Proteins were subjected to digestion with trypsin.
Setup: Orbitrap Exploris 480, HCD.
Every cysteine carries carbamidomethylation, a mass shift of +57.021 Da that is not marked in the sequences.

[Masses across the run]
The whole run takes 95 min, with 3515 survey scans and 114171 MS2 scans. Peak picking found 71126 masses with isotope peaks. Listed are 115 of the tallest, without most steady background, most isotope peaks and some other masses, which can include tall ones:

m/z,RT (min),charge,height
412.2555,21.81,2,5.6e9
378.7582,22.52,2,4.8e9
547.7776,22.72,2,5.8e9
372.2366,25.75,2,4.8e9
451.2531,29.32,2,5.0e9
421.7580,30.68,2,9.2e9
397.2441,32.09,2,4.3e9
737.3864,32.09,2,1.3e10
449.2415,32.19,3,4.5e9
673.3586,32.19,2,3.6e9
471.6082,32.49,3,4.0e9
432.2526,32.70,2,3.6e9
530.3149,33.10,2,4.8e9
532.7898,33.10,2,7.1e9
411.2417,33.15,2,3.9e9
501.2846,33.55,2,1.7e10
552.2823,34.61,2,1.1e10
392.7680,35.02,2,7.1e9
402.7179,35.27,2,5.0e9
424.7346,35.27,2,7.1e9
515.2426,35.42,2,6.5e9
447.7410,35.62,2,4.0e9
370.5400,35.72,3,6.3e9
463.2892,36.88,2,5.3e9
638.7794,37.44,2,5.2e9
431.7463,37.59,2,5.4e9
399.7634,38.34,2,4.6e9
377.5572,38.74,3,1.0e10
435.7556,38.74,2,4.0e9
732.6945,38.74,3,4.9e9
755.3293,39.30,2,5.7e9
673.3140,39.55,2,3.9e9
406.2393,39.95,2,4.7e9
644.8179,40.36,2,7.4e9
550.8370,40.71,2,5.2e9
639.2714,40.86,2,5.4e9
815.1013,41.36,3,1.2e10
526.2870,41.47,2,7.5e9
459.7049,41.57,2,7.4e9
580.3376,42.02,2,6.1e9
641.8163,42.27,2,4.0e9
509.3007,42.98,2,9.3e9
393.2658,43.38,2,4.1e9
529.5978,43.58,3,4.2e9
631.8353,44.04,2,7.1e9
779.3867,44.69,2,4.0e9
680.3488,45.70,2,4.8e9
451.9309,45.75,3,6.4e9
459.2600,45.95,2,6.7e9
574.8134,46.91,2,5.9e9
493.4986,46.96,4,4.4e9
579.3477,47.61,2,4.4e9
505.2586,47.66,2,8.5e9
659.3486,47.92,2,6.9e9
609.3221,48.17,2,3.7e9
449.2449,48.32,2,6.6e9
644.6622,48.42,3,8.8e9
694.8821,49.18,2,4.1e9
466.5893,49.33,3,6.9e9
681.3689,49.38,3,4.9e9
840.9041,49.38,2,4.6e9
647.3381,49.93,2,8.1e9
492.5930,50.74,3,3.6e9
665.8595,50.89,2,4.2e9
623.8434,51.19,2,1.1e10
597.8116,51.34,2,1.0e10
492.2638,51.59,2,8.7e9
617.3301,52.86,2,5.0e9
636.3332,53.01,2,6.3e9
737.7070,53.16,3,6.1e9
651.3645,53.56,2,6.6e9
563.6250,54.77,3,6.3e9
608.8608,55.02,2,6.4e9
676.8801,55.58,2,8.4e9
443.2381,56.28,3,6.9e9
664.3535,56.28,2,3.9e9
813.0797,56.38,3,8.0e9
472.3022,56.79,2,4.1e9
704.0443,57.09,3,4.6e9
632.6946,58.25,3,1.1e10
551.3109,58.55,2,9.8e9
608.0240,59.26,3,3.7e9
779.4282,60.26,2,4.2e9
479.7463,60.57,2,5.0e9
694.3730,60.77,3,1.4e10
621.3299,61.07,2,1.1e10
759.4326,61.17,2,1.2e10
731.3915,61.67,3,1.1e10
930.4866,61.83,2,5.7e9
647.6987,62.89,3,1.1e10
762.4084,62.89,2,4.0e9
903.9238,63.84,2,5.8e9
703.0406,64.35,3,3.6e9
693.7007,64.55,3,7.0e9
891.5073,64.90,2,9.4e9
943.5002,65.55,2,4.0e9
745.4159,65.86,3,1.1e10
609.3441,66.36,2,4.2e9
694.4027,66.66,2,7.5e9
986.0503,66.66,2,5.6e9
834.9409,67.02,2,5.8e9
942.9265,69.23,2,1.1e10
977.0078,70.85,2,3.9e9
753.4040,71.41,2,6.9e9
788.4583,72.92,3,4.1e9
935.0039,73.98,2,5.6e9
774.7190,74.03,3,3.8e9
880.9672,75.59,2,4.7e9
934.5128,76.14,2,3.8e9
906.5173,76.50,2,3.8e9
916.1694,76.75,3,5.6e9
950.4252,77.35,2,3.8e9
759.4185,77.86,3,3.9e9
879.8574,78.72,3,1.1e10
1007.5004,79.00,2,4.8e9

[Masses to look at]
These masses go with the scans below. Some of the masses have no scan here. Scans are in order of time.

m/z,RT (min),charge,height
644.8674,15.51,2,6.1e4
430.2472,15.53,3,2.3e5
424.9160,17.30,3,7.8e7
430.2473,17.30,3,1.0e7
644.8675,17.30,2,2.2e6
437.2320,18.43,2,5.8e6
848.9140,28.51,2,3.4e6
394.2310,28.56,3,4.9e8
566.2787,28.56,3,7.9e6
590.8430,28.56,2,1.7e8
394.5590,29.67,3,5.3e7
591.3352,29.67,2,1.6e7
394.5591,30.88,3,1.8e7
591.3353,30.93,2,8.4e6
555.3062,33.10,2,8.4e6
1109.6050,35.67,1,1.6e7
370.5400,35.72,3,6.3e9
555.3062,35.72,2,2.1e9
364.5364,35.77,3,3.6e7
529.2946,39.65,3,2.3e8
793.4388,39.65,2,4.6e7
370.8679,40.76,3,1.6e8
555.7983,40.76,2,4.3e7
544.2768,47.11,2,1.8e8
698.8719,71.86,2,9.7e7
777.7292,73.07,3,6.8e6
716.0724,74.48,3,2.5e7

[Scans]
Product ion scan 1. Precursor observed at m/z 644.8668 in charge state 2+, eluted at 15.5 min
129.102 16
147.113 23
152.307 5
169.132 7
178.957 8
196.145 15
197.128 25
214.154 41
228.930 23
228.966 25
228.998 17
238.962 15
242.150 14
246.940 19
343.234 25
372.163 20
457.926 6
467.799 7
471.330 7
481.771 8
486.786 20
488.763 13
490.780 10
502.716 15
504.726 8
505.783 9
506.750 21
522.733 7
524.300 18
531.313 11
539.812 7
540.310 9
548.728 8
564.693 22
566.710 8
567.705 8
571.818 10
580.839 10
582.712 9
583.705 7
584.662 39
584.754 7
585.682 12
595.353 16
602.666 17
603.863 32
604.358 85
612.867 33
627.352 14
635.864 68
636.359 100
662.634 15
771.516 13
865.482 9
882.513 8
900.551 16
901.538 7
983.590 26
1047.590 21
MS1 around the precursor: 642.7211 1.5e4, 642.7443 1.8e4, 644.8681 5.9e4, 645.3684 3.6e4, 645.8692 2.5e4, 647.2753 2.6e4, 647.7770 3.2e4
Assignment: QIM[Oxidation]ESAK[Methyl]KPVK
Assignment confidence: highly likely
Other candidates: none close
Labelled peaks: y1-H2O = 129.102, y1 = 147.113, a2 = 214.154, b2 = 242.150, y3 = 343.234, b3-NH3 = 372.163, y4 = 471.330, y9++ = 524.300, b10++ = 571.818, y10++ = 580.839, p-CH4SO++ = 612.867, p-H2O++ = 635.864, p-NH3++ = 636.359, y7 = 771.516, y8 = 900.551, y9-CH4SO = 983.590, y9 = 1047.590

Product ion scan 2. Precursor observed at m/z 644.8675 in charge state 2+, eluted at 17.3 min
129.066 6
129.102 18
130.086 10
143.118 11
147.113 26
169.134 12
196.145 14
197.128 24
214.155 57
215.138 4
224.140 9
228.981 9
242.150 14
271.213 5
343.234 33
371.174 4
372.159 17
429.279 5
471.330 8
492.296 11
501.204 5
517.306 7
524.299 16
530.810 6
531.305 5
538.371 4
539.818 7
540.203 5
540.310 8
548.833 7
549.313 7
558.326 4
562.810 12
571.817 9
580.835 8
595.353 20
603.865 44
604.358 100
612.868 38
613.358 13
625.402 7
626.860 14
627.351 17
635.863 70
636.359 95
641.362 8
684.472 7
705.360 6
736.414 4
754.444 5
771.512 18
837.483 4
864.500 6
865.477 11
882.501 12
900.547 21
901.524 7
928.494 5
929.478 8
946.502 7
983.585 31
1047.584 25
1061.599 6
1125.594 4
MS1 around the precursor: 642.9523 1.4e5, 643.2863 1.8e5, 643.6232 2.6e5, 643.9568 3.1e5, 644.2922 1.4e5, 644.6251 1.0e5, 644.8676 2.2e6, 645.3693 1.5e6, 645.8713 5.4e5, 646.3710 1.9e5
The same precursor as scan 1, but 2 min later. Shared peaks include that scan's y1, y3, y4, y7, y8, y9, y9++ and y10++.
Assignment: QIM[Oxidation]ESAK[Methyl]KPVK
Assignment confidence: highly likely
Other candidates: none close
Labelled peaks: y1-H2O = 129.102, y1-NH3 = 130.086, y1 = 147.113, int. PV-CO = 169.134, int. PV = 197.128, a2 = 214.155, b2-H2O = 224.140, b2 = 242.150, int. K[Methyl]K = 271.213, y3 = 343.234, b3-H2O = 371.174, b3-NH3 = 372.159, int. SAK[Methyl]K = 429.279, y4 = 471.330, y9-CH4SO++ = 492.296, b4-NH3 = 501.204, y9++ = 524.299, b10-H2O++ = 562.810, b10++ = 571.817, y10++ = 580.835, p-CH4SO++ = 612.868, p-H2O++ = 635.863, p-NH3++ = 636.359, y6 = 684.472, y7 = 771.512, b8-CH4SO = 882.501, y8 = 900.547, b8-H2O = 928.494, b8-NH3 = 929.478, b8 = 946.502, y9-CH4SO = 983.585, y9 = 1047.584, b10-NH3 = 1125.594

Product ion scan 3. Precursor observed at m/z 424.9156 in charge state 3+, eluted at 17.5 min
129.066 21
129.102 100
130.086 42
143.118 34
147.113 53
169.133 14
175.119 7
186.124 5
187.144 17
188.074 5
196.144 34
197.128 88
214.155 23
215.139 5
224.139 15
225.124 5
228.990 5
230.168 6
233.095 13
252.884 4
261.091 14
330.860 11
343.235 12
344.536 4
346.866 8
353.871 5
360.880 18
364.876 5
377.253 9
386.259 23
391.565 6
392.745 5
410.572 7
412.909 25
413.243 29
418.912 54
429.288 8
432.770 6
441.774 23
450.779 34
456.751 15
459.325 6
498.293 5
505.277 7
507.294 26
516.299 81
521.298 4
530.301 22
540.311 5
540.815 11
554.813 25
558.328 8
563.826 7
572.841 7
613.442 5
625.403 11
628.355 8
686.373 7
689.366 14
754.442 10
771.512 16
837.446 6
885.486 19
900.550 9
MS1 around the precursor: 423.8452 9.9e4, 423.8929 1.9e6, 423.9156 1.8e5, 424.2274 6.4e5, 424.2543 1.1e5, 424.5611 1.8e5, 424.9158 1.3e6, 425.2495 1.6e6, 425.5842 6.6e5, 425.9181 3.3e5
Assignment: QIMESAK[Methyl]KPVK
Assignment confidence: about even
Other candidates: QIMESAKK[Methyl]PVK (about even)
The doubt is over which residue is modified.
Labelled peaks under the best match: y1-H2O = 129.102, y1-NH3 = 130.086, y1 = 147.113, int. PV-CO = 169.133, int. PV = 197.128, a2 = 214.155, b2-H2O = 224.139, b2-NH3 = 225.124, int. ME-CO = 233.095, int. ME = 261.091, y3 = 343.235, y9+++ = 344.536, y7-H2O++ = 377.253, y7++ = 386.259, p-H2O+++ = 418.912, y8-H2O++ = 441.774, y8++ = 450.779, b8-H2O++ = 456.751, b9-H2O++ = 505.277, y9-H2O++ = 507.294, y9++ = 516.299, b10-H2O++ = 554.813, b10++ = 563.826, y10++ = 572.841, y5 = 613.442, y7 = 771.512, y8 = 900.550

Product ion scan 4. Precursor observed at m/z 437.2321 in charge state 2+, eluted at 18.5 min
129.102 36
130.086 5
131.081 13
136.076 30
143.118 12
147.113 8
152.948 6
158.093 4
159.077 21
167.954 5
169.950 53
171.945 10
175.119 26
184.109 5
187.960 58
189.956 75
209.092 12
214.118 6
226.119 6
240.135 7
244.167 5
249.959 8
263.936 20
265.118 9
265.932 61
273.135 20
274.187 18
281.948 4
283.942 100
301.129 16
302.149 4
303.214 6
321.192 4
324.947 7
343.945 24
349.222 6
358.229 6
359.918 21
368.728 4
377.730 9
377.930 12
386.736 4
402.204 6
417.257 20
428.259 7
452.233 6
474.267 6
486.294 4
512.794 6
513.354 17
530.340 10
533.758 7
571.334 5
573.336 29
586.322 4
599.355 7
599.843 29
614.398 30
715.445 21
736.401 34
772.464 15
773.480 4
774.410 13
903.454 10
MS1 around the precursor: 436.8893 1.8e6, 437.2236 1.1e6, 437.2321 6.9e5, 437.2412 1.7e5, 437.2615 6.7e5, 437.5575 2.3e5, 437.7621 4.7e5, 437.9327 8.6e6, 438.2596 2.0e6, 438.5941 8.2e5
Assignment: HYVAEVR
Assignment confidence: almost certain
Other candidates: none close
Labelled peaks: imm(Y) = 136.076, y1-NH3 = 158.093, y1 = 175.119, a2 = 273.135, y2 = 274.187, b2 = 301.129, y4 = 474.267, y5 = 573.336, y6 = 736.401
Another precursor seems to contribute: NKYEDEINKR/3 at m/z 436.89, with y2 = 303.214, y3 = 417.257, y4 = 530.340, y6 = 774.410, y7 = 903.454

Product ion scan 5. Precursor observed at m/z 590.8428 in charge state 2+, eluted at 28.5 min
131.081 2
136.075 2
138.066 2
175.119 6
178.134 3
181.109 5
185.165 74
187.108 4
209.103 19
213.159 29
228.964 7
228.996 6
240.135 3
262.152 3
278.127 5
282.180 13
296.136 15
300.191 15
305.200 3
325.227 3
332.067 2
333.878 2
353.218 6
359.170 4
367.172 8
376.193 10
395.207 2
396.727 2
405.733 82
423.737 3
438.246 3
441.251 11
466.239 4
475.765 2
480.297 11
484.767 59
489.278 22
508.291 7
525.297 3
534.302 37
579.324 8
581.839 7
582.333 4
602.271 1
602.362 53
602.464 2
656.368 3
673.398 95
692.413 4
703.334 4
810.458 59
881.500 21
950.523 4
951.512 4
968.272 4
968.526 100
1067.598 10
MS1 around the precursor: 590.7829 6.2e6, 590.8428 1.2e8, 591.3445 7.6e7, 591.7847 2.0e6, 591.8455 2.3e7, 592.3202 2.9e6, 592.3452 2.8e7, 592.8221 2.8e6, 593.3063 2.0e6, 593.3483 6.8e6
Assignment: IVSAHALLNSR
Assignment confidence: almost certain
Other candidates: none close
Labelled peaks: y1 = 175.119, int. AH-CO = 181.109, a2 = 185.165, int. VS = 187.108, int. AH = 209.103, b2 = 213.159, y2 = 262.152, int. SAH-H2O = 278.127, b3-H2O = 282.180, int. SAH = 296.136, b3 = 300.191, b4-H2O = 353.218, y3-NH3 = 359.170, int. SAHA = 367.172, y3 = 376.193, int. VSAH = 395.207, y7-H2O++ = 396.727, y7++ = 405.733, y8++ = 441.251, y9-H2O++ = 475.765, y9++ = 484.767, y4 = 489.278, b5 = 508.291, y10-H2O++ = 525.297, y10++ = 534.302, b6 = 579.324, p-H2O++ = 581.839, p-NH3++ = 582.333, y5 = 602.362, y6-NH3 = 656.368, y6 = 673.398, b7 = 692.413, y7 = 810.458, y8 = 881.500, y9-H2O = 950.523, y9 = 968.526, y10 = 1067.598

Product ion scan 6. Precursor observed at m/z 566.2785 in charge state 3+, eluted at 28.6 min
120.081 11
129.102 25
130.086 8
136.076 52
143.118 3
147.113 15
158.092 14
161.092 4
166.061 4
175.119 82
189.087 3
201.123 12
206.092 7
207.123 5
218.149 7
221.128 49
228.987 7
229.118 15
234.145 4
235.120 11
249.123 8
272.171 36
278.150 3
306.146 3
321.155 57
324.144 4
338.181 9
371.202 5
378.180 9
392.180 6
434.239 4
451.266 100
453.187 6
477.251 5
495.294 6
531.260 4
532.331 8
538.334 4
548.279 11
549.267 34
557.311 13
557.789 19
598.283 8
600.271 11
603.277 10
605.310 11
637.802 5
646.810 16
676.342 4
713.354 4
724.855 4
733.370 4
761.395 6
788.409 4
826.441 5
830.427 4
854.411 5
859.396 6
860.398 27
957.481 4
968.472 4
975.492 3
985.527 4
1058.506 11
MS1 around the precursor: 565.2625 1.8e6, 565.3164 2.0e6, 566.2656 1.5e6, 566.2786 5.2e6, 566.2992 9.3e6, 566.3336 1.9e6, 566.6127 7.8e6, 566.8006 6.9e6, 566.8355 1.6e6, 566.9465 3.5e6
Assignment: TFGVPHGGGGPGAGAVCAK
Assignment confidence: almost certain
Other candidates: none close
Labelled peaks: imm(F) = 120.081, y1-H2O = 129.102, y1-NH3 = 130.086, y1 = 147.113, y2-NH3 = 201.123, y2 = 218.149, a2 = 221.128, b2 = 249.123, a3 = 278.150, b3 = 306.146, y3 = 378.180, y4 = 477.251, y5-NH3 = 531.260, y5 = 548.279, y14++ = 598.283, y6 = 605.310, y15++ = 646.810, y7 = 676.342, y17++ = 724.855, y8 = 733.370, y9 = 830.427, y13 = 1058.506

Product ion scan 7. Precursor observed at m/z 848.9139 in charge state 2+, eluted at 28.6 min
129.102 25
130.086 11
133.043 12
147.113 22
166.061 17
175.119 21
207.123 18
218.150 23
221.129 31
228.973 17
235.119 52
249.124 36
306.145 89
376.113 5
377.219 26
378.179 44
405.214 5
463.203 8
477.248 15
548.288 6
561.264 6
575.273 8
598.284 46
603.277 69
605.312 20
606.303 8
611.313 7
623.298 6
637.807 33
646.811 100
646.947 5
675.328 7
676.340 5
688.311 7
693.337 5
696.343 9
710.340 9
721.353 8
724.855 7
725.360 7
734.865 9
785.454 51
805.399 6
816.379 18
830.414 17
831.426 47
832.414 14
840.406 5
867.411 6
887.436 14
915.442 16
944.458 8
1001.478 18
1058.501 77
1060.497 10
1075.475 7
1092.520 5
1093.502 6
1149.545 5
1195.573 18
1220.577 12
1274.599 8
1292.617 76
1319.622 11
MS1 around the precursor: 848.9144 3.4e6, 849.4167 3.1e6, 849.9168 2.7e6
The same neutral mass as scan 6, in a different charge state and at about the same time. Shared peaks include that scan's y5, y6, y7, y9, y13, y14++, y15++ and y17++.
Assignment: TFGVPHGGGGPGAGAVCAK
Assignment confidence: almost certain
Other candidates: none close
Labelled peaks: y1-H2O = 129.102, y1-NH3 = 130.086, imm(C(cam)) = 133.043, y1 = 147.113, int. PH-CO = 207.123, y2 = 218.150, a2 = 221.129, int. PH = 235.119, b2 = 249.124, b3 = 306.145, a4 = 377.219, y3 = 378.179, b4 = 405.214, int. PHGGGG = 463.203, y4 = 477.248, y5 = 548.288, b14++ = 575.273, y14++ = 598.284, y6 = 605.312, y15++ = 646.811, y7 = 676.340, b7 = 696.343, y17++ = 724.855, y17++ 13C = 725.360, y9 = 830.414, p-NH3++ = 840.406, b10 = 867.411, y10 = 887.436, y11 = 944.458, y12 = 1001.478, y13 = 1058.501, b13 = 1092.520, b14 = 1149.545, y14 = 1195.573, b15 = 1220.577, y15 = 1292.617

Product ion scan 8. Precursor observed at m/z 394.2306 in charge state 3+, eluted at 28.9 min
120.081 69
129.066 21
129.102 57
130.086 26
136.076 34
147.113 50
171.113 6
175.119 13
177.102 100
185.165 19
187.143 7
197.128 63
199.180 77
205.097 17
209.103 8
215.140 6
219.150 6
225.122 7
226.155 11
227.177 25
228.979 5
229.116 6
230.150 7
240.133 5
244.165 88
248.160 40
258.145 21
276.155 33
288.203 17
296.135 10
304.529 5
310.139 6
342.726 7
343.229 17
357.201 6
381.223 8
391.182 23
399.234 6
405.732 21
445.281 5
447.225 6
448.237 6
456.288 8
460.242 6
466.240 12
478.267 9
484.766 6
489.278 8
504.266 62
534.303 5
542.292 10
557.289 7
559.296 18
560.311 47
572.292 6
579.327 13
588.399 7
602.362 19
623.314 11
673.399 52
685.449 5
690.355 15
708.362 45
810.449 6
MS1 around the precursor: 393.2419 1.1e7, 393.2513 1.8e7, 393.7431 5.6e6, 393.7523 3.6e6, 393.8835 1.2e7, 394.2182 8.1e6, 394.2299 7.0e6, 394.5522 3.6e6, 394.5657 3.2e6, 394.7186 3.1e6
The same neutral mass as scan 5, in a different charge state and at about the same time. Recurring here: that scan's y1, y4, y5, y6, y7, y7++, y9++ and y10++.
Assignment: IVSAHALLNSR
Assignment confidence: highly likely
Other candidates: none close
Labelled peaks: y1 = 175.119, a2 = 185.165, y7++ = 405.732, y9++ = 484.766, y4 = 489.278, y10++ = 534.303, b6 = 579.327, y5 = 602.362, y6 = 673.399, y7 = 810.449

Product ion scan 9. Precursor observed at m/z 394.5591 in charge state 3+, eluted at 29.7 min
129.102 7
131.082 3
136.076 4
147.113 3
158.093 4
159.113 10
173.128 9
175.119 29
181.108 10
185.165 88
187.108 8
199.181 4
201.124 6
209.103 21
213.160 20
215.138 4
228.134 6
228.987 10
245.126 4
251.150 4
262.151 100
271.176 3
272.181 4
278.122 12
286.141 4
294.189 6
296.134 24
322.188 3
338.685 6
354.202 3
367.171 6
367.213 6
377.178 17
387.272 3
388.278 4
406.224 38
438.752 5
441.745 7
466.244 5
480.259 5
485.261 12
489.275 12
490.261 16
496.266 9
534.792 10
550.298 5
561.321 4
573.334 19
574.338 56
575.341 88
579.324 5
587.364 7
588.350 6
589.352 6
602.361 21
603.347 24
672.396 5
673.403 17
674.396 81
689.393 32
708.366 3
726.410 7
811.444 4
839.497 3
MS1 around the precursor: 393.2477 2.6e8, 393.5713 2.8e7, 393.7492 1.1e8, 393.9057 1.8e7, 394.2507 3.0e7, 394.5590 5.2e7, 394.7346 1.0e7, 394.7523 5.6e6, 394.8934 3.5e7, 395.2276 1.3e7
Compared with scan 5, the neutral mass is about 0.98 Da heavier. Recurring here: scan 5's b2, b6, y1 and y2. Moved by the same mass, divided by the ion's charge: scan 5's y3 to 377.178, y4 to 490.261, y5 to 603.347, y7 to 811.444, y7++ to 406.224.
Assignment: IVSAHALLN[Deamidated]SR
Assignment confidence: almost certain
Other candidates: none close
Labelled peaks: y1-NH3 = 158.093, int. VS-CO = 159.113, y1 = 175.119, int. AH-CO = 181.108, a2 = 185.165, int. VS = 187.108, int. AH = 209.103, b2 = 213.160, y2-NH3 = 245.126, y2 = 262.151, int. SAH = 296.134, int. HAL = 322.188, int. SAHA = 367.171, y3 = 377.178, y7++ = 406.224, y8++ = 441.745, y9++ = 485.261, y4 = 490.261, y10++ = 534.792, b6-H2O = 561.321, b6 = 579.324, y5 = 603.347, y7 = 811.444

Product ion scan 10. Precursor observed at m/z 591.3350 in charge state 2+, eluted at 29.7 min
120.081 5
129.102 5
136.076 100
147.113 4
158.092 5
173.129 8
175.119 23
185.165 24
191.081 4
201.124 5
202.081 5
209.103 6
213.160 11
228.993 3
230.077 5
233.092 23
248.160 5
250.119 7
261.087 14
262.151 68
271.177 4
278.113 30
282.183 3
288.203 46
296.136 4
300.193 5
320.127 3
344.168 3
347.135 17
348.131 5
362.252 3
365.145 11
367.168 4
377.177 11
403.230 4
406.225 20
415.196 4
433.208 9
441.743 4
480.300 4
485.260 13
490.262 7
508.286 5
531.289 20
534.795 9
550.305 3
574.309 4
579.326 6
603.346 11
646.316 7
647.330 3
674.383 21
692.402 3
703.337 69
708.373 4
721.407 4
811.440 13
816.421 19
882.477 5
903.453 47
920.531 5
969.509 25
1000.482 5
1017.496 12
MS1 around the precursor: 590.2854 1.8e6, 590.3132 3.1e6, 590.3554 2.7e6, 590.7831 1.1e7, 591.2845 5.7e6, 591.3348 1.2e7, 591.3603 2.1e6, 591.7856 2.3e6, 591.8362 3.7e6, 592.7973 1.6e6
The same neutral mass as scan 9, at another charge and at about the same time. Shared peaks include scan 9's y3, y4, y5, y7, y7++, y8++, y9++ and y10++.
Assignment: IVSAHALLN[Deamidated]SR
Assignment confidence: almost certain
Other candidates: none close
Labelled peaks: y1-NH3 = 158.092, y1 = 175.119, a2 = 185.165, b2 = 213.160, y2 = 262.151, b3-H2O = 282.183, int. SAH = 296.136, b3 = 300.193, y3 = 377.177, y7++ = 406.225, y8++ = 441.743, y9++ = 485.260, y4 = 490.262, b5 = 508.286, y10++ = 534.795, b6 = 579.326, y5 = 603.346, y6 = 674.383, b7 = 692.402, y7 = 811.440, y8 = 882.477, b9 = 920.531, y9 = 969.509

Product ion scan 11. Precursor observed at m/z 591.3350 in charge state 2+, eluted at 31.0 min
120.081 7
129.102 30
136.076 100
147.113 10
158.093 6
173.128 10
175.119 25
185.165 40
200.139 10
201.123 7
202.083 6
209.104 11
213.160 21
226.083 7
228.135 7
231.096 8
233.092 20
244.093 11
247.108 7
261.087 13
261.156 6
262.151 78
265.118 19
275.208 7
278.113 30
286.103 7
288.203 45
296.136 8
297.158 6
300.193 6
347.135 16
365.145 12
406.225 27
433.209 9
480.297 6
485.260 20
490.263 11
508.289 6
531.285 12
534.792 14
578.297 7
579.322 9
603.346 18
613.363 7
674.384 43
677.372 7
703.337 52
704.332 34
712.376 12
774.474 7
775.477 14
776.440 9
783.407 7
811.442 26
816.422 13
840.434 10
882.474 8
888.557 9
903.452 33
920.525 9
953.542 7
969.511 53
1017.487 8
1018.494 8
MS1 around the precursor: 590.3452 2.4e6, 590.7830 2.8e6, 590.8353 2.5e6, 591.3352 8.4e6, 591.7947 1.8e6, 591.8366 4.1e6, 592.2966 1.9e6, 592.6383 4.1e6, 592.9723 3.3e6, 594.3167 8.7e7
The same precursor as scan 10. The peaks in common include scan 10's y5, y6, y7, y7++, y8, y9, y9++ and y10++.
Assignment: IVSAHALLN[Deamidated]SR
Assignment confidence: almost certain
Other candidates: none close
Labelled peaks: y1-NH3 = 158.093, y1 = 175.119, a2 = 185.165, b2 = 213.160, y2 = 262.151, int. SAH = 296.136, b3 = 300.193, y7++ = 406.225, y9++ = 485.260, y4 = 490.263, b5 = 508.289, y10++ = 534.792, b6 = 579.322, y5 = 603.346, y6 = 674.384, y7 = 811.442, y8 = 882.474, b9 = 920.525, y9 = 969.511

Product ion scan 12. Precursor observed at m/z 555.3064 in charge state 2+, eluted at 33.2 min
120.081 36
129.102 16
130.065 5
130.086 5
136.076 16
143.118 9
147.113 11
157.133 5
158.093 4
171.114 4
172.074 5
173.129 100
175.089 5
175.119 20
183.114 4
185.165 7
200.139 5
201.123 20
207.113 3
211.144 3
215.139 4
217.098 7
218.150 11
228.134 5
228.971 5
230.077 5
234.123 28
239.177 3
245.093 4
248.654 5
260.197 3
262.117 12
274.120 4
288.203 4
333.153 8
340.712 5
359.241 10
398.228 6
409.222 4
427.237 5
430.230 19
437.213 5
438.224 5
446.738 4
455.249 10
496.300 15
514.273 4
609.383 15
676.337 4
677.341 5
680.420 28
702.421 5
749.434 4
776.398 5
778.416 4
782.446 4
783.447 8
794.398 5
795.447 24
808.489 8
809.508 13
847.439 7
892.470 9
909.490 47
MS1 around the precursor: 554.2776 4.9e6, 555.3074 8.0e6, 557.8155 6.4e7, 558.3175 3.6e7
Assignment: SINDALHALR
Assignment confidence: almost certain
Other candidates: none close
Labelled peaks: y1-NH3 = 158.093, a2 = 173.129, y1 = 175.119, b2-H2O = 183.114, int. IN-CO = 200.139, b2 = 201.123, int. IN = 228.134, int. ND = 230.077, y2 = 288.203, y6++ = 340.712, y3 = 359.241, y7++ = 398.228, int. DALH = 437.213, y8-NH3++ = 446.738, y8++ = 455.249, y4 = 496.300, y5 = 609.383, y6 = 680.420, y7-NH3 = 778.416, y7 = 795.447, y8-NH3 = 892.470, y8 = 909.490

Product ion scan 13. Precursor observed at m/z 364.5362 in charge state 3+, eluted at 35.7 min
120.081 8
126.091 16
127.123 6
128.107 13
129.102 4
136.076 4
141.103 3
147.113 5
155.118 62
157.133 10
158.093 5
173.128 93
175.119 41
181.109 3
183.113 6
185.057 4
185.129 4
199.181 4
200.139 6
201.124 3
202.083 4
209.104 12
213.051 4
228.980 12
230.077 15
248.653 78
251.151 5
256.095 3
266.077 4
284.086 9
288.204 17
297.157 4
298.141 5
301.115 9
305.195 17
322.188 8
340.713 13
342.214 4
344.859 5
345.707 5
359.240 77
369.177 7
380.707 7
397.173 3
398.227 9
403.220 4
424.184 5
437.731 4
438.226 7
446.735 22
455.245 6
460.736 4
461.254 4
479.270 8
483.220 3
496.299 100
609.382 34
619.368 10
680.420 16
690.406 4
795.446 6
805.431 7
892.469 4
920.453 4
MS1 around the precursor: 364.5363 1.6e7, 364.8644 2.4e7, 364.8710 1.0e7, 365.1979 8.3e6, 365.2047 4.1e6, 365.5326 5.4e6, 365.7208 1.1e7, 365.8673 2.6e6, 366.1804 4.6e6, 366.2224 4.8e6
Compared with scan 12, the neutral mass is about 18.01 Da lighter. Shared peaks include scan 12's y3, y4, y5, y6, y6++, y7, y7++ and y8++. Shifted by that mass: scan 12's b2 to 183.113.
Assignment: S[Dehydrated]INDALHALR
Assignment confidence: highly likely
Other candidates: none close
Labelled peaks: a2 = 155.118, int. AL-CO = 157.133, y1-NH3 = 158.093, y1 = 175.119, int. HA-CO = 181.109, b2 = 183.113, int. AL = 185.129, int. ND-CO = 202.083, int. HA = 209.104, int. ND = 230.077, y4++ = 248.653, int. LH = 251.151, y2 = 288.204, b3 = 297.157, int. NDA = 301.115, y5++ = 305.195, int. ALH = 322.188, y6++ = 340.713, y3-NH3 = 342.214, y3 = 359.240, y7++ = 398.227, y8-NH3++ = 446.735, y8++ = 455.245, y4-NH3 = 479.270, b5 = 483.220, y4 = 496.299, y5 = 609.382, y6 = 680.420, y7 = 795.446, y8-NH3 = 892.469

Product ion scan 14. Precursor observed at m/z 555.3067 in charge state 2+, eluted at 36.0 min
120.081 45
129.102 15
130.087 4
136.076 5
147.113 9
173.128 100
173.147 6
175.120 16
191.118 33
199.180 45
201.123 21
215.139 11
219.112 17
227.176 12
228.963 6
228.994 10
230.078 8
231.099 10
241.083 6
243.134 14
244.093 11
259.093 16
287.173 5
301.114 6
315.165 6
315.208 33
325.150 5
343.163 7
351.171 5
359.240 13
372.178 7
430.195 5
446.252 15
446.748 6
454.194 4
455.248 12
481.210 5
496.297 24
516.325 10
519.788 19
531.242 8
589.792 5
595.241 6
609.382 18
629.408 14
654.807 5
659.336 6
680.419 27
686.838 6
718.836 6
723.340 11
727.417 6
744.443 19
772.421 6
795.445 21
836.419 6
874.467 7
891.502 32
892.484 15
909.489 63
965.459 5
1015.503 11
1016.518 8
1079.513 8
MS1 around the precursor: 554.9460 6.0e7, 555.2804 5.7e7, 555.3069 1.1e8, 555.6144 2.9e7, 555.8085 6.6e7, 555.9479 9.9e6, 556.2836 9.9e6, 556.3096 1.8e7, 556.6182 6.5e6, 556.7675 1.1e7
The same precursor as scan 12, but 3 min later. Shared peaks include scan 12's y1, y3, y4, y5, y6, y7, y8 and y8++.
Assignment: SINDALHALR
Assignment confidence: almost certain
Other candidates: none close
Labelled peaks: a2 = 173.128, y1 = 175.120, b2 = 201.123, a3 = 287.173, int. NDA = 301.114, b3 = 315.165, int. IND = 343.163, y3 = 359.240, b4 = 430.195, y8++ = 455.248, y4 = 496.297, y5 = 609.382, y6 = 680.419, y7 = 795.445, y8 = 909.489

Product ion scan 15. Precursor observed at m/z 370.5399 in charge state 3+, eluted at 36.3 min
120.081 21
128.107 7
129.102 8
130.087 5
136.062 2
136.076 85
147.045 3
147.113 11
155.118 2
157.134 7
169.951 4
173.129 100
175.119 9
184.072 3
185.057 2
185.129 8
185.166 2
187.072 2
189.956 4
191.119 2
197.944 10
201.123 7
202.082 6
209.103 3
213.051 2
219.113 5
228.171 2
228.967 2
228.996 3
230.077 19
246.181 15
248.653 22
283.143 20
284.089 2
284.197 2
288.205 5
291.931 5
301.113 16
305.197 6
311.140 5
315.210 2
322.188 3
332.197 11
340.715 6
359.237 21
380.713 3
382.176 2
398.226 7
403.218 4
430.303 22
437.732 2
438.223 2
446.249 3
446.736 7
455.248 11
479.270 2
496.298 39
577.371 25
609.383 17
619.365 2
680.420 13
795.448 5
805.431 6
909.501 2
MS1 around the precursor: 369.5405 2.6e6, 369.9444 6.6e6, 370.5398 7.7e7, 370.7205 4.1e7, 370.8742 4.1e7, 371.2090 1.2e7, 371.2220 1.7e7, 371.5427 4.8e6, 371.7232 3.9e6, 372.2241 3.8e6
Same neutral mass as scan 12, in a different charge state, but 3 min later. The peaks in common include that scan's y3, y4, y5, y6, y6++, y7, y7++ and y8++.
Assignment: SINDALHALR
Assignment confidence: almost certain
Other candidates: none close
Labelled peaks: int. AL-CO = 157.134, a2 = 173.129, y1 = 175.119, int. AL = 185.129, int. DA = 187.072, b2 = 201.123, int. ND-CO = 202.082, int. HA = 209.103, int. ND = 230.077, y4++ = 248.653, y2 = 288.205, int. NDA = 301.113, y5++ = 305.197, int. ALH = 322.188, y6-NH3++ = 332.197, y6++ = 340.715, y3 = 359.237, y7++ = 398.226, y8-NH3++ = 446.736, y8++ = 455.248, y4-NH3 = 479.270, y4 = 496.298, y5 = 609.383, y6 = 680.420, y7 = 795.448

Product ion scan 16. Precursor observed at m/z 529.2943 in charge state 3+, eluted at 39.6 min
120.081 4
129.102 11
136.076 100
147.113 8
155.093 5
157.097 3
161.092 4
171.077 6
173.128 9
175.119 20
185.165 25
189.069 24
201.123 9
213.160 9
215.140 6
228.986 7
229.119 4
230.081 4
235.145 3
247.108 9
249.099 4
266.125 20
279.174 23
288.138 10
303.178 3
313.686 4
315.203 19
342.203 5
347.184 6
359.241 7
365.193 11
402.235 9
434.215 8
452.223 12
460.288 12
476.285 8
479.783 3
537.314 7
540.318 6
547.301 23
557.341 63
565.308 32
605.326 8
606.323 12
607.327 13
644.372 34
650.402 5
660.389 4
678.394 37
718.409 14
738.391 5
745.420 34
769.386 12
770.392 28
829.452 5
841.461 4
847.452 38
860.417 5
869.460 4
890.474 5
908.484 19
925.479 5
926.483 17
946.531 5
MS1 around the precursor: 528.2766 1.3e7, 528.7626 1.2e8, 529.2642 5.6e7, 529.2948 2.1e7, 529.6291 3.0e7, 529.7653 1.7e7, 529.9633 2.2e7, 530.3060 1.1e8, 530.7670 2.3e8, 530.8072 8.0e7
Assignment: HQVSILYTSPTAIR
Assignment confidence: almost certain
Other candidates: none close
Labelled peaks: imm(Y) = 136.076, int. SI-CO = 173.128, y1 = 175.119, int. SI = 201.123, b2-NH3 = 249.099, b2 = 266.125, y5++ = 279.174, y6-H2O++ = 313.686, b3-H2O = 347.184, y3 = 359.241, b3 = 365.193, b4-H2O = 434.215, b4 = 452.223, y4 = 460.288, a5 = 537.314, y5-NH3 = 540.318, b5-H2O = 547.301, y5 = 557.341, b5 = 565.308, y6 = 644.372, a6 = 650.402, b6-H2O = 660.389, b6 = 678.394, y7 = 745.420, b7 = 841.461, y8-H2O = 890.474, y8 = 908.484, b8-NH3 = 925.479
Another precursor seems to contribute: MGVYGFSPAK/2 at m/z 528.76, with y1 = 147.113, b2 = 189.069, b3 = 288.138, y3 = 315.203, y4 = 402.235, y6 = 606.323, y7 = 769.386

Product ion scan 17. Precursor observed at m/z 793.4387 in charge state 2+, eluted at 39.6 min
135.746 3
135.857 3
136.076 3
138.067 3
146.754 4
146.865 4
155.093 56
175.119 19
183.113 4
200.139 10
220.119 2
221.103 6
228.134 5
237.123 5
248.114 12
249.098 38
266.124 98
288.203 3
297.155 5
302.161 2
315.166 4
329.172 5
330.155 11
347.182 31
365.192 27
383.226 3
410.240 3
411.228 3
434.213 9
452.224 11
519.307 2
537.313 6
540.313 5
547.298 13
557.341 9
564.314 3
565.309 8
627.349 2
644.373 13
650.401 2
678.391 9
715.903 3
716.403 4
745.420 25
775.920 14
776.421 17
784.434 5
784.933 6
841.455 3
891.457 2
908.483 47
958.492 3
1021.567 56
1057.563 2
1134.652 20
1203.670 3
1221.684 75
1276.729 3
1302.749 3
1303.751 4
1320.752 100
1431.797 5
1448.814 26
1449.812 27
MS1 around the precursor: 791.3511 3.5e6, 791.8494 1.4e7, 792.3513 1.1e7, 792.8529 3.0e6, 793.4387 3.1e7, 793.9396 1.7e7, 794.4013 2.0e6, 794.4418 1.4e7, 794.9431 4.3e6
Same neutral mass as scan 16, at another charge and at about the same time. The peaks in common include scan 16's b5, b6, b7, y1, y5, y6, y7 and y8.
Assignment: HQVSILYTSPTAIR
Assignment confidence: almost certain
Other candidates: none close
Labelled peaks: imm(Y) = 136.076, y1 = 175.119, int. QV-CO = 200.139, int. QV = 228.134, b2-H2O = 248.114, b2-NH3 = 249.098, b2 = 266.124, y2 = 288.203, int. QVS-H2O = 297.155, int. QVS = 315.166, b3-H2O = 347.182, b3 = 365.192, int. PTAI = 383.226, b4-H2O = 434.213, b4 = 452.224, a5 = 537.313, y5-NH3 = 540.313, b5-H2O = 547.298, y5 = 557.341, b5 = 565.309, y6-NH3 = 627.349, y6 = 644.373, a6 = 650.401, b6 = 678.391, y13-H2O++ = 715.903, y13-H2O++ 13C = 716.403, y7 = 745.420, p-H2O++ = 784.434, p-NH3++ = 784.933, b7 = 841.455, y8-NH3 = 891.457, y8 = 908.483, y9 = 1021.567, y10 = 1134.652, y11-H2O = 1203.670, y11 = 1221.684, y12-H2O = 1302.749, y12-H2O 13C = 1303.751, y12 = 1320.752, y13 = 1448.814, y13 13C = 1449.812

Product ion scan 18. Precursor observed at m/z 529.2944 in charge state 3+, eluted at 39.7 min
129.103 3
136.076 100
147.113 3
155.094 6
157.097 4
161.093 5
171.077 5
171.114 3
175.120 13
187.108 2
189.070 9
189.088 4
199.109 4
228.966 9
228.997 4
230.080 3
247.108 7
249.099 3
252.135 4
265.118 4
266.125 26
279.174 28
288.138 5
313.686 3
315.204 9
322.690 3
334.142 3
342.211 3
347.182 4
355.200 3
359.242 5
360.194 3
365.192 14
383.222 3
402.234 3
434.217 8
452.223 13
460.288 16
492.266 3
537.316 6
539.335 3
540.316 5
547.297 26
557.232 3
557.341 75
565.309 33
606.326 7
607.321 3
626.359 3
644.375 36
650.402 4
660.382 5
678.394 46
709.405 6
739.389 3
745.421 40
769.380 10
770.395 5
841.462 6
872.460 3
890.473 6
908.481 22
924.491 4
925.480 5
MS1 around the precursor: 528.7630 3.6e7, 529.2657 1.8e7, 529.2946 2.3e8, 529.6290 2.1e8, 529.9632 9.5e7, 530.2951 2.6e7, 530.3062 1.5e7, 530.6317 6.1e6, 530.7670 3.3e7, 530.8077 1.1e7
The same precursor as scan 16 and at about the same time. The peaks in common include that scan's y1, y3, y4, y5, y5++, y6, y7 and y8.
Assignment: HQVSILYTSPTAIR
Assignment confidence: almost certain
Other candidates: none close
Labelled peaks: imm(Y) = 136.076, int. TS-CO = 161.093, int. TS-H2O = 171.077, int. PT-CO = 171.114, y1 = 175.120, int. VS = 187.108, int. TS = 189.088, int. PT = 199.109, int. YT-H2O = 247.108, b2-NH3 = 249.099, int. YT = 265.118, b2 = 266.125, y5++ = 279.174, y6-H2O++ = 313.686, y6++ = 322.690, y3-NH3 = 342.211, b3-H2O = 347.182, y3 = 359.242, b3 = 365.192, b4-H2O = 434.217, b4 = 452.223, y4 = 460.288, a5 = 537.316, y5-H2O = 539.335, y5-NH3 = 540.316, b5-H2O = 547.297, y5 = 557.341, b5 = 565.309, y6-H2O = 626.359, y6 = 644.375, a6 = 650.402, b6-H2O = 660.382, b6 = 678.394, y7 = 745.421, b7 = 841.462, y8-H2O = 890.473, y8 = 908.481, b8-H2O = 924.491, b8-NH3 = 925.480
Another precursor seems to contribute: MGVYGFSPAK/2 at m/z 528.76, with y1 = 147.113, b2 = 189.070, b3 = 288.138, y3 = 315.204, y4 = 402.234, y6 = 606.326

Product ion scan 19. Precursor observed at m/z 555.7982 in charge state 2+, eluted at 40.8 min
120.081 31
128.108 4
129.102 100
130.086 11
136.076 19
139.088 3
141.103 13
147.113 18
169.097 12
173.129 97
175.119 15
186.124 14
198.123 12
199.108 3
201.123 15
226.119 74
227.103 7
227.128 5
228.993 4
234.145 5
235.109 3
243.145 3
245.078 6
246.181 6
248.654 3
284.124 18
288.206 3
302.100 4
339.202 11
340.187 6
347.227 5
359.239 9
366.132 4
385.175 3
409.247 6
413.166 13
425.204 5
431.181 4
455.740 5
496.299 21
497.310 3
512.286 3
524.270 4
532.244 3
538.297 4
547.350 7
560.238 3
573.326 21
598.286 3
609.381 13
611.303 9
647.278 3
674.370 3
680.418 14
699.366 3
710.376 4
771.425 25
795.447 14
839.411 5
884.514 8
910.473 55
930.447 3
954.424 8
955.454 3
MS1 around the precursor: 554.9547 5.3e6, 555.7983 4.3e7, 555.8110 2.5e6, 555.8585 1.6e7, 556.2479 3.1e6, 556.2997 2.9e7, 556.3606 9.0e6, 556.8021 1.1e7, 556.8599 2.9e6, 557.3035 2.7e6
Relative to scan 14, the neutral mass is about 0.98 Da heavier. Shared peaks include scan 14's b2, y1, y3, y4, y5, y6 and y7. Moved by the same mass, divided by the ion's charge: scan 14's b4 to 431.181, y8 to 910.473, y8++ to 455.740.
Assignment: SIN[Deamidated]DALHALR
Assignment confidence: almost certain
Other candidates: none close
Labelled peaks: a2 = 173.129, y1 = 175.119, b2 = 201.123, y2 = 288.206, int. N[Deamidated]DA = 302.100, y3 = 359.239, b4-H2O = 413.166, b4 = 431.181, y8++ = 455.740, y4 = 496.299, y9++ = 512.286, y5 = 609.381, y6 = 680.418, y7 = 795.447, y8 = 910.473

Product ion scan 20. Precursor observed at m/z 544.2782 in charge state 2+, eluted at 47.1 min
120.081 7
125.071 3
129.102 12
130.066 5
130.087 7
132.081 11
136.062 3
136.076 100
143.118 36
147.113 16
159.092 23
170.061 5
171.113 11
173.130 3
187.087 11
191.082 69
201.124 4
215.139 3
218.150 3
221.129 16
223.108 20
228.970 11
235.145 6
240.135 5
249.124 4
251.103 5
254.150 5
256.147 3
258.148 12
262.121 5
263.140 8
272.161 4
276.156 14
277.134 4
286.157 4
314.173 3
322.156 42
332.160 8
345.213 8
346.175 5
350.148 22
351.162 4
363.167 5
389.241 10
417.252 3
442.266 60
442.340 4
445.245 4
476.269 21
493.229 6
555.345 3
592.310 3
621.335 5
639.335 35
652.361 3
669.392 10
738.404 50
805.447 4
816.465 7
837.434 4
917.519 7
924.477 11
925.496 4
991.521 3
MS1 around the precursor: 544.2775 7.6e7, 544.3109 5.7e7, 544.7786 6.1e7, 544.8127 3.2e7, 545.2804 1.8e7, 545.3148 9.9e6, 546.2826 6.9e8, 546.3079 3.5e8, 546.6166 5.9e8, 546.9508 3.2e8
Assignment: no confident match

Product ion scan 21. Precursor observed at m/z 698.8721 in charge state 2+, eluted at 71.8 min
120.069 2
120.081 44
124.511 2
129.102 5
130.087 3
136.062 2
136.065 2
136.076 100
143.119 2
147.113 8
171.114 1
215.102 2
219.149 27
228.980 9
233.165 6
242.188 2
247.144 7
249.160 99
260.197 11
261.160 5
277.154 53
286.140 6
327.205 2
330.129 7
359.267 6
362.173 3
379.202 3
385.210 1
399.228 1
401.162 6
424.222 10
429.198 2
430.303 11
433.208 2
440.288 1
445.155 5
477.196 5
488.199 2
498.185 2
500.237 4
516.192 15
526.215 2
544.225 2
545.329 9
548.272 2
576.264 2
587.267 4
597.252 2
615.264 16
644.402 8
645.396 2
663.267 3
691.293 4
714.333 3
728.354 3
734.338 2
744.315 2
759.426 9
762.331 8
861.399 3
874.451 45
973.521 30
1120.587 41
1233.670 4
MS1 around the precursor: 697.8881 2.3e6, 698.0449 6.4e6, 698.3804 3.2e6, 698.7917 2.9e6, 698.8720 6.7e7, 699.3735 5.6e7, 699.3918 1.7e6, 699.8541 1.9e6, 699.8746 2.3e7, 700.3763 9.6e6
Assignment: YLFVDDVDAVLK
Assignment confidence: almost certain
Other candidates: none close
Labelled peaks: imm(F) = 120.081, y1-H2O = 129.102, y1-NH3 = 130.087, imm(Y) = 136.076, int. AV-CO = 143.119, y1 = 147.113, int. AV = 171.114, int. VD = 215.102, int. FV-CO = 219.149, int. LF-CO = 233.165, y2-H2O = 242.188, int. FV = 247.144, a2 = 249.160, y2 = 260.197, int. LF = 261.160, b2 = 277.154, int. VDA = 286.140, int. VDD = 330.129, y3 = 359.267, int. FVD = 362.173, int. VDAV = 385.210, b3 = 424.222, int. VDDV = 429.198, y4 = 430.303, int. DDVD = 445.155, int. FVDD = 477.196, y5 = 545.329, y6 = 644.402, y7 = 759.426, y8 = 874.451, y9 = 973.521, y10 = 1120.587, y11 = 1233.670

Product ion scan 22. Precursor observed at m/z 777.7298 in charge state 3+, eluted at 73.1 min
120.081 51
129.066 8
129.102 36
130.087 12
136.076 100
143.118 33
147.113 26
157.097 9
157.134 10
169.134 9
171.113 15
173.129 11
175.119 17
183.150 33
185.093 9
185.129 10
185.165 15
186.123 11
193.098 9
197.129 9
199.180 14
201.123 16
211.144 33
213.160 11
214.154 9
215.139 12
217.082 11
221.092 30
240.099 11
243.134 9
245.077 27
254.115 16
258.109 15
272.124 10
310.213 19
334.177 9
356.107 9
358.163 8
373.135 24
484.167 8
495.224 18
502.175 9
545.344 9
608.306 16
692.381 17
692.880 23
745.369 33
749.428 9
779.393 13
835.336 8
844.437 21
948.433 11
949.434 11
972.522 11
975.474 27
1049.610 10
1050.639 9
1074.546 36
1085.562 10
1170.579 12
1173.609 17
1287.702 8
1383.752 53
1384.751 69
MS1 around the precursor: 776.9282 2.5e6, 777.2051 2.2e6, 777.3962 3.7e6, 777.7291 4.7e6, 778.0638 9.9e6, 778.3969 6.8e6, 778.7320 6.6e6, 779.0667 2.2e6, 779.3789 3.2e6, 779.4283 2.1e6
Assignment: YGIEDEQLPLVVMVHLCSTK
Assignment confidence: almost certain
Other candidates: none close
Labelled peaks: y1-H2O = 129.102, y1-NH3 = 130.087, imm(Y) = 136.076, y1 = 147.113, a2 = 193.098, b2 = 221.092, int. PLV = 310.213, b3 = 334.177, int. IED = 358.163, int. DEQ = 373.135, y4 = 495.224, y5 = 608.306, y12++ = 692.381, y12++ 13C = 692.880, y6 = 745.369, y7 = 844.437, b8 = 948.433, b8 13C = 949.434, y8 = 975.474, y9 = 1074.546, y10 = 1173.609, y12 = 1383.752, y12 13C = 1384.751

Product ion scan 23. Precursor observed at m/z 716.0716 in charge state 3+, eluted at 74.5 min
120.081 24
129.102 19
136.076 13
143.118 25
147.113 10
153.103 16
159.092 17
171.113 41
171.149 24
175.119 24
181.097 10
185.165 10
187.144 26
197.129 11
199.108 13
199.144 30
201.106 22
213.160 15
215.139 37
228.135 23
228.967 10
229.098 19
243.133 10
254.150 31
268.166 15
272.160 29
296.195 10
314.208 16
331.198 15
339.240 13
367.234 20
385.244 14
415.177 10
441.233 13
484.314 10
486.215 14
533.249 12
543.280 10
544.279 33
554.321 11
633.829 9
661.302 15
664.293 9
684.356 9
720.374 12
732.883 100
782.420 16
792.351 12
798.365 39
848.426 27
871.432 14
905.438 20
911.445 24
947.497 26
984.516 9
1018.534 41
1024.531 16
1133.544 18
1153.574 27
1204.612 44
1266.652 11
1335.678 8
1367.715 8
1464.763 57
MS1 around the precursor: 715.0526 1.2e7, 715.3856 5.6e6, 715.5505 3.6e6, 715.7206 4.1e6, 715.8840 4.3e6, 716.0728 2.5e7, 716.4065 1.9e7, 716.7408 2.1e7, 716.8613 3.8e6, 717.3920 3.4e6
Assignment: VATLVVVPTIELLHQWGDR
Assignment confidence: almost certain
Other candidates: none close
Labelled peaks: a2 = 143.118, b2-H2O = 153.103, imm(W) = 159.092, b2 = 171.113, int. VV-CO = 171.149, y1 = 175.119, int. PT-H2O = 181.097, int. LV-CO = 185.165, int. TL-CO = 187.144, int. VP = 197.129, int. PT = 199.108, int. VV = 199.144, int. LV = 213.160, int. TL = 215.139, int. IE = 243.133, b3-H2O = 254.150, b3 = 272.160, int. VVP = 296.195, int. TLV = 314.208, b4-H2O = 367.234, b4 = 385.244, int. PTIE = 441.233, b5 = 484.314, y4 = 533.249, int. PTIEL = 554.321, y10++ = 633.829, y5 = 661.302, y11++ = 684.356, y12++ = 732.883, y13++ = 782.420, y6 = 798.365, y7 = 911.445, y8 = 1024.531, y9 = 1153.574, y10 = 1266.652, y11 = 1367.715, y12 = 1464.763
Another precursor seems to contribute: GGLADLLQDWSEK/2 at m/z 716.36, with y1 = 147.113, b3 = 228.135, y5 = 664.293, y6 = 792.351, y7 = 905.438, y9 = 1133.544

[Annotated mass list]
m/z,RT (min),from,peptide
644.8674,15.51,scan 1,QIM[Oxidation]ESAK[Methyl]KPVK
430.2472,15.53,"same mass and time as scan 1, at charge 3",QIM[Oxidation]ESAK[Methyl]KPVK
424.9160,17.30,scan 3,QIMESAK[Methyl]KPVK (site uncertain)
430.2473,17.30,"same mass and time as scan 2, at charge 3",QIM[Oxidation]ESAK[Methyl]KPVK
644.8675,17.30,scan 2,QIM[Oxidation]ESAK[Methyl]KPVK
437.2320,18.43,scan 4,HYVAEVR
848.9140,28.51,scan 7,TFGVPHGGGGPGAGAVCAK
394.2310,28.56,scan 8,IVSAHALLNSR
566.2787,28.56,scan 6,TFGVPHGGGGPGAGAVCAK
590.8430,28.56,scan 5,IVSAHALLNSR
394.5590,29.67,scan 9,IVSAHALLN[Deamidated]SR
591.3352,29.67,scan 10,IVSAHALLN[Deamidated]SR
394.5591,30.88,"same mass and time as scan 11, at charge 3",IVSAHALLN[Deamidated]SR
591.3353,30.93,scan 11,IVSAHALLN[Deamidated]SR
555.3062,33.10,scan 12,SINDALHALR
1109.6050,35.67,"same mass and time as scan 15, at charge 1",SINDALHALR
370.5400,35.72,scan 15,SINDALHALR
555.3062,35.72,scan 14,SINDALHALR
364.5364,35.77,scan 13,S[Dehydrated]INDALHALR
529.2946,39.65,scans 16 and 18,HQVSILYTSPTAIR
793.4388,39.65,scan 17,HQVSILYTSPTAIR
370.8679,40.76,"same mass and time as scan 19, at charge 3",SIN[Deamidated]DALHALR
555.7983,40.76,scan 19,SIN[Deamidated]DALHALR
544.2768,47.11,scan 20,unassigned
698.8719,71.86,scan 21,YLFVDDVDAVLK
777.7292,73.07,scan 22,YGIEDEQLPLVVMVHLCSTK
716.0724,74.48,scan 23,VATLVVVPTIELLHQWGDR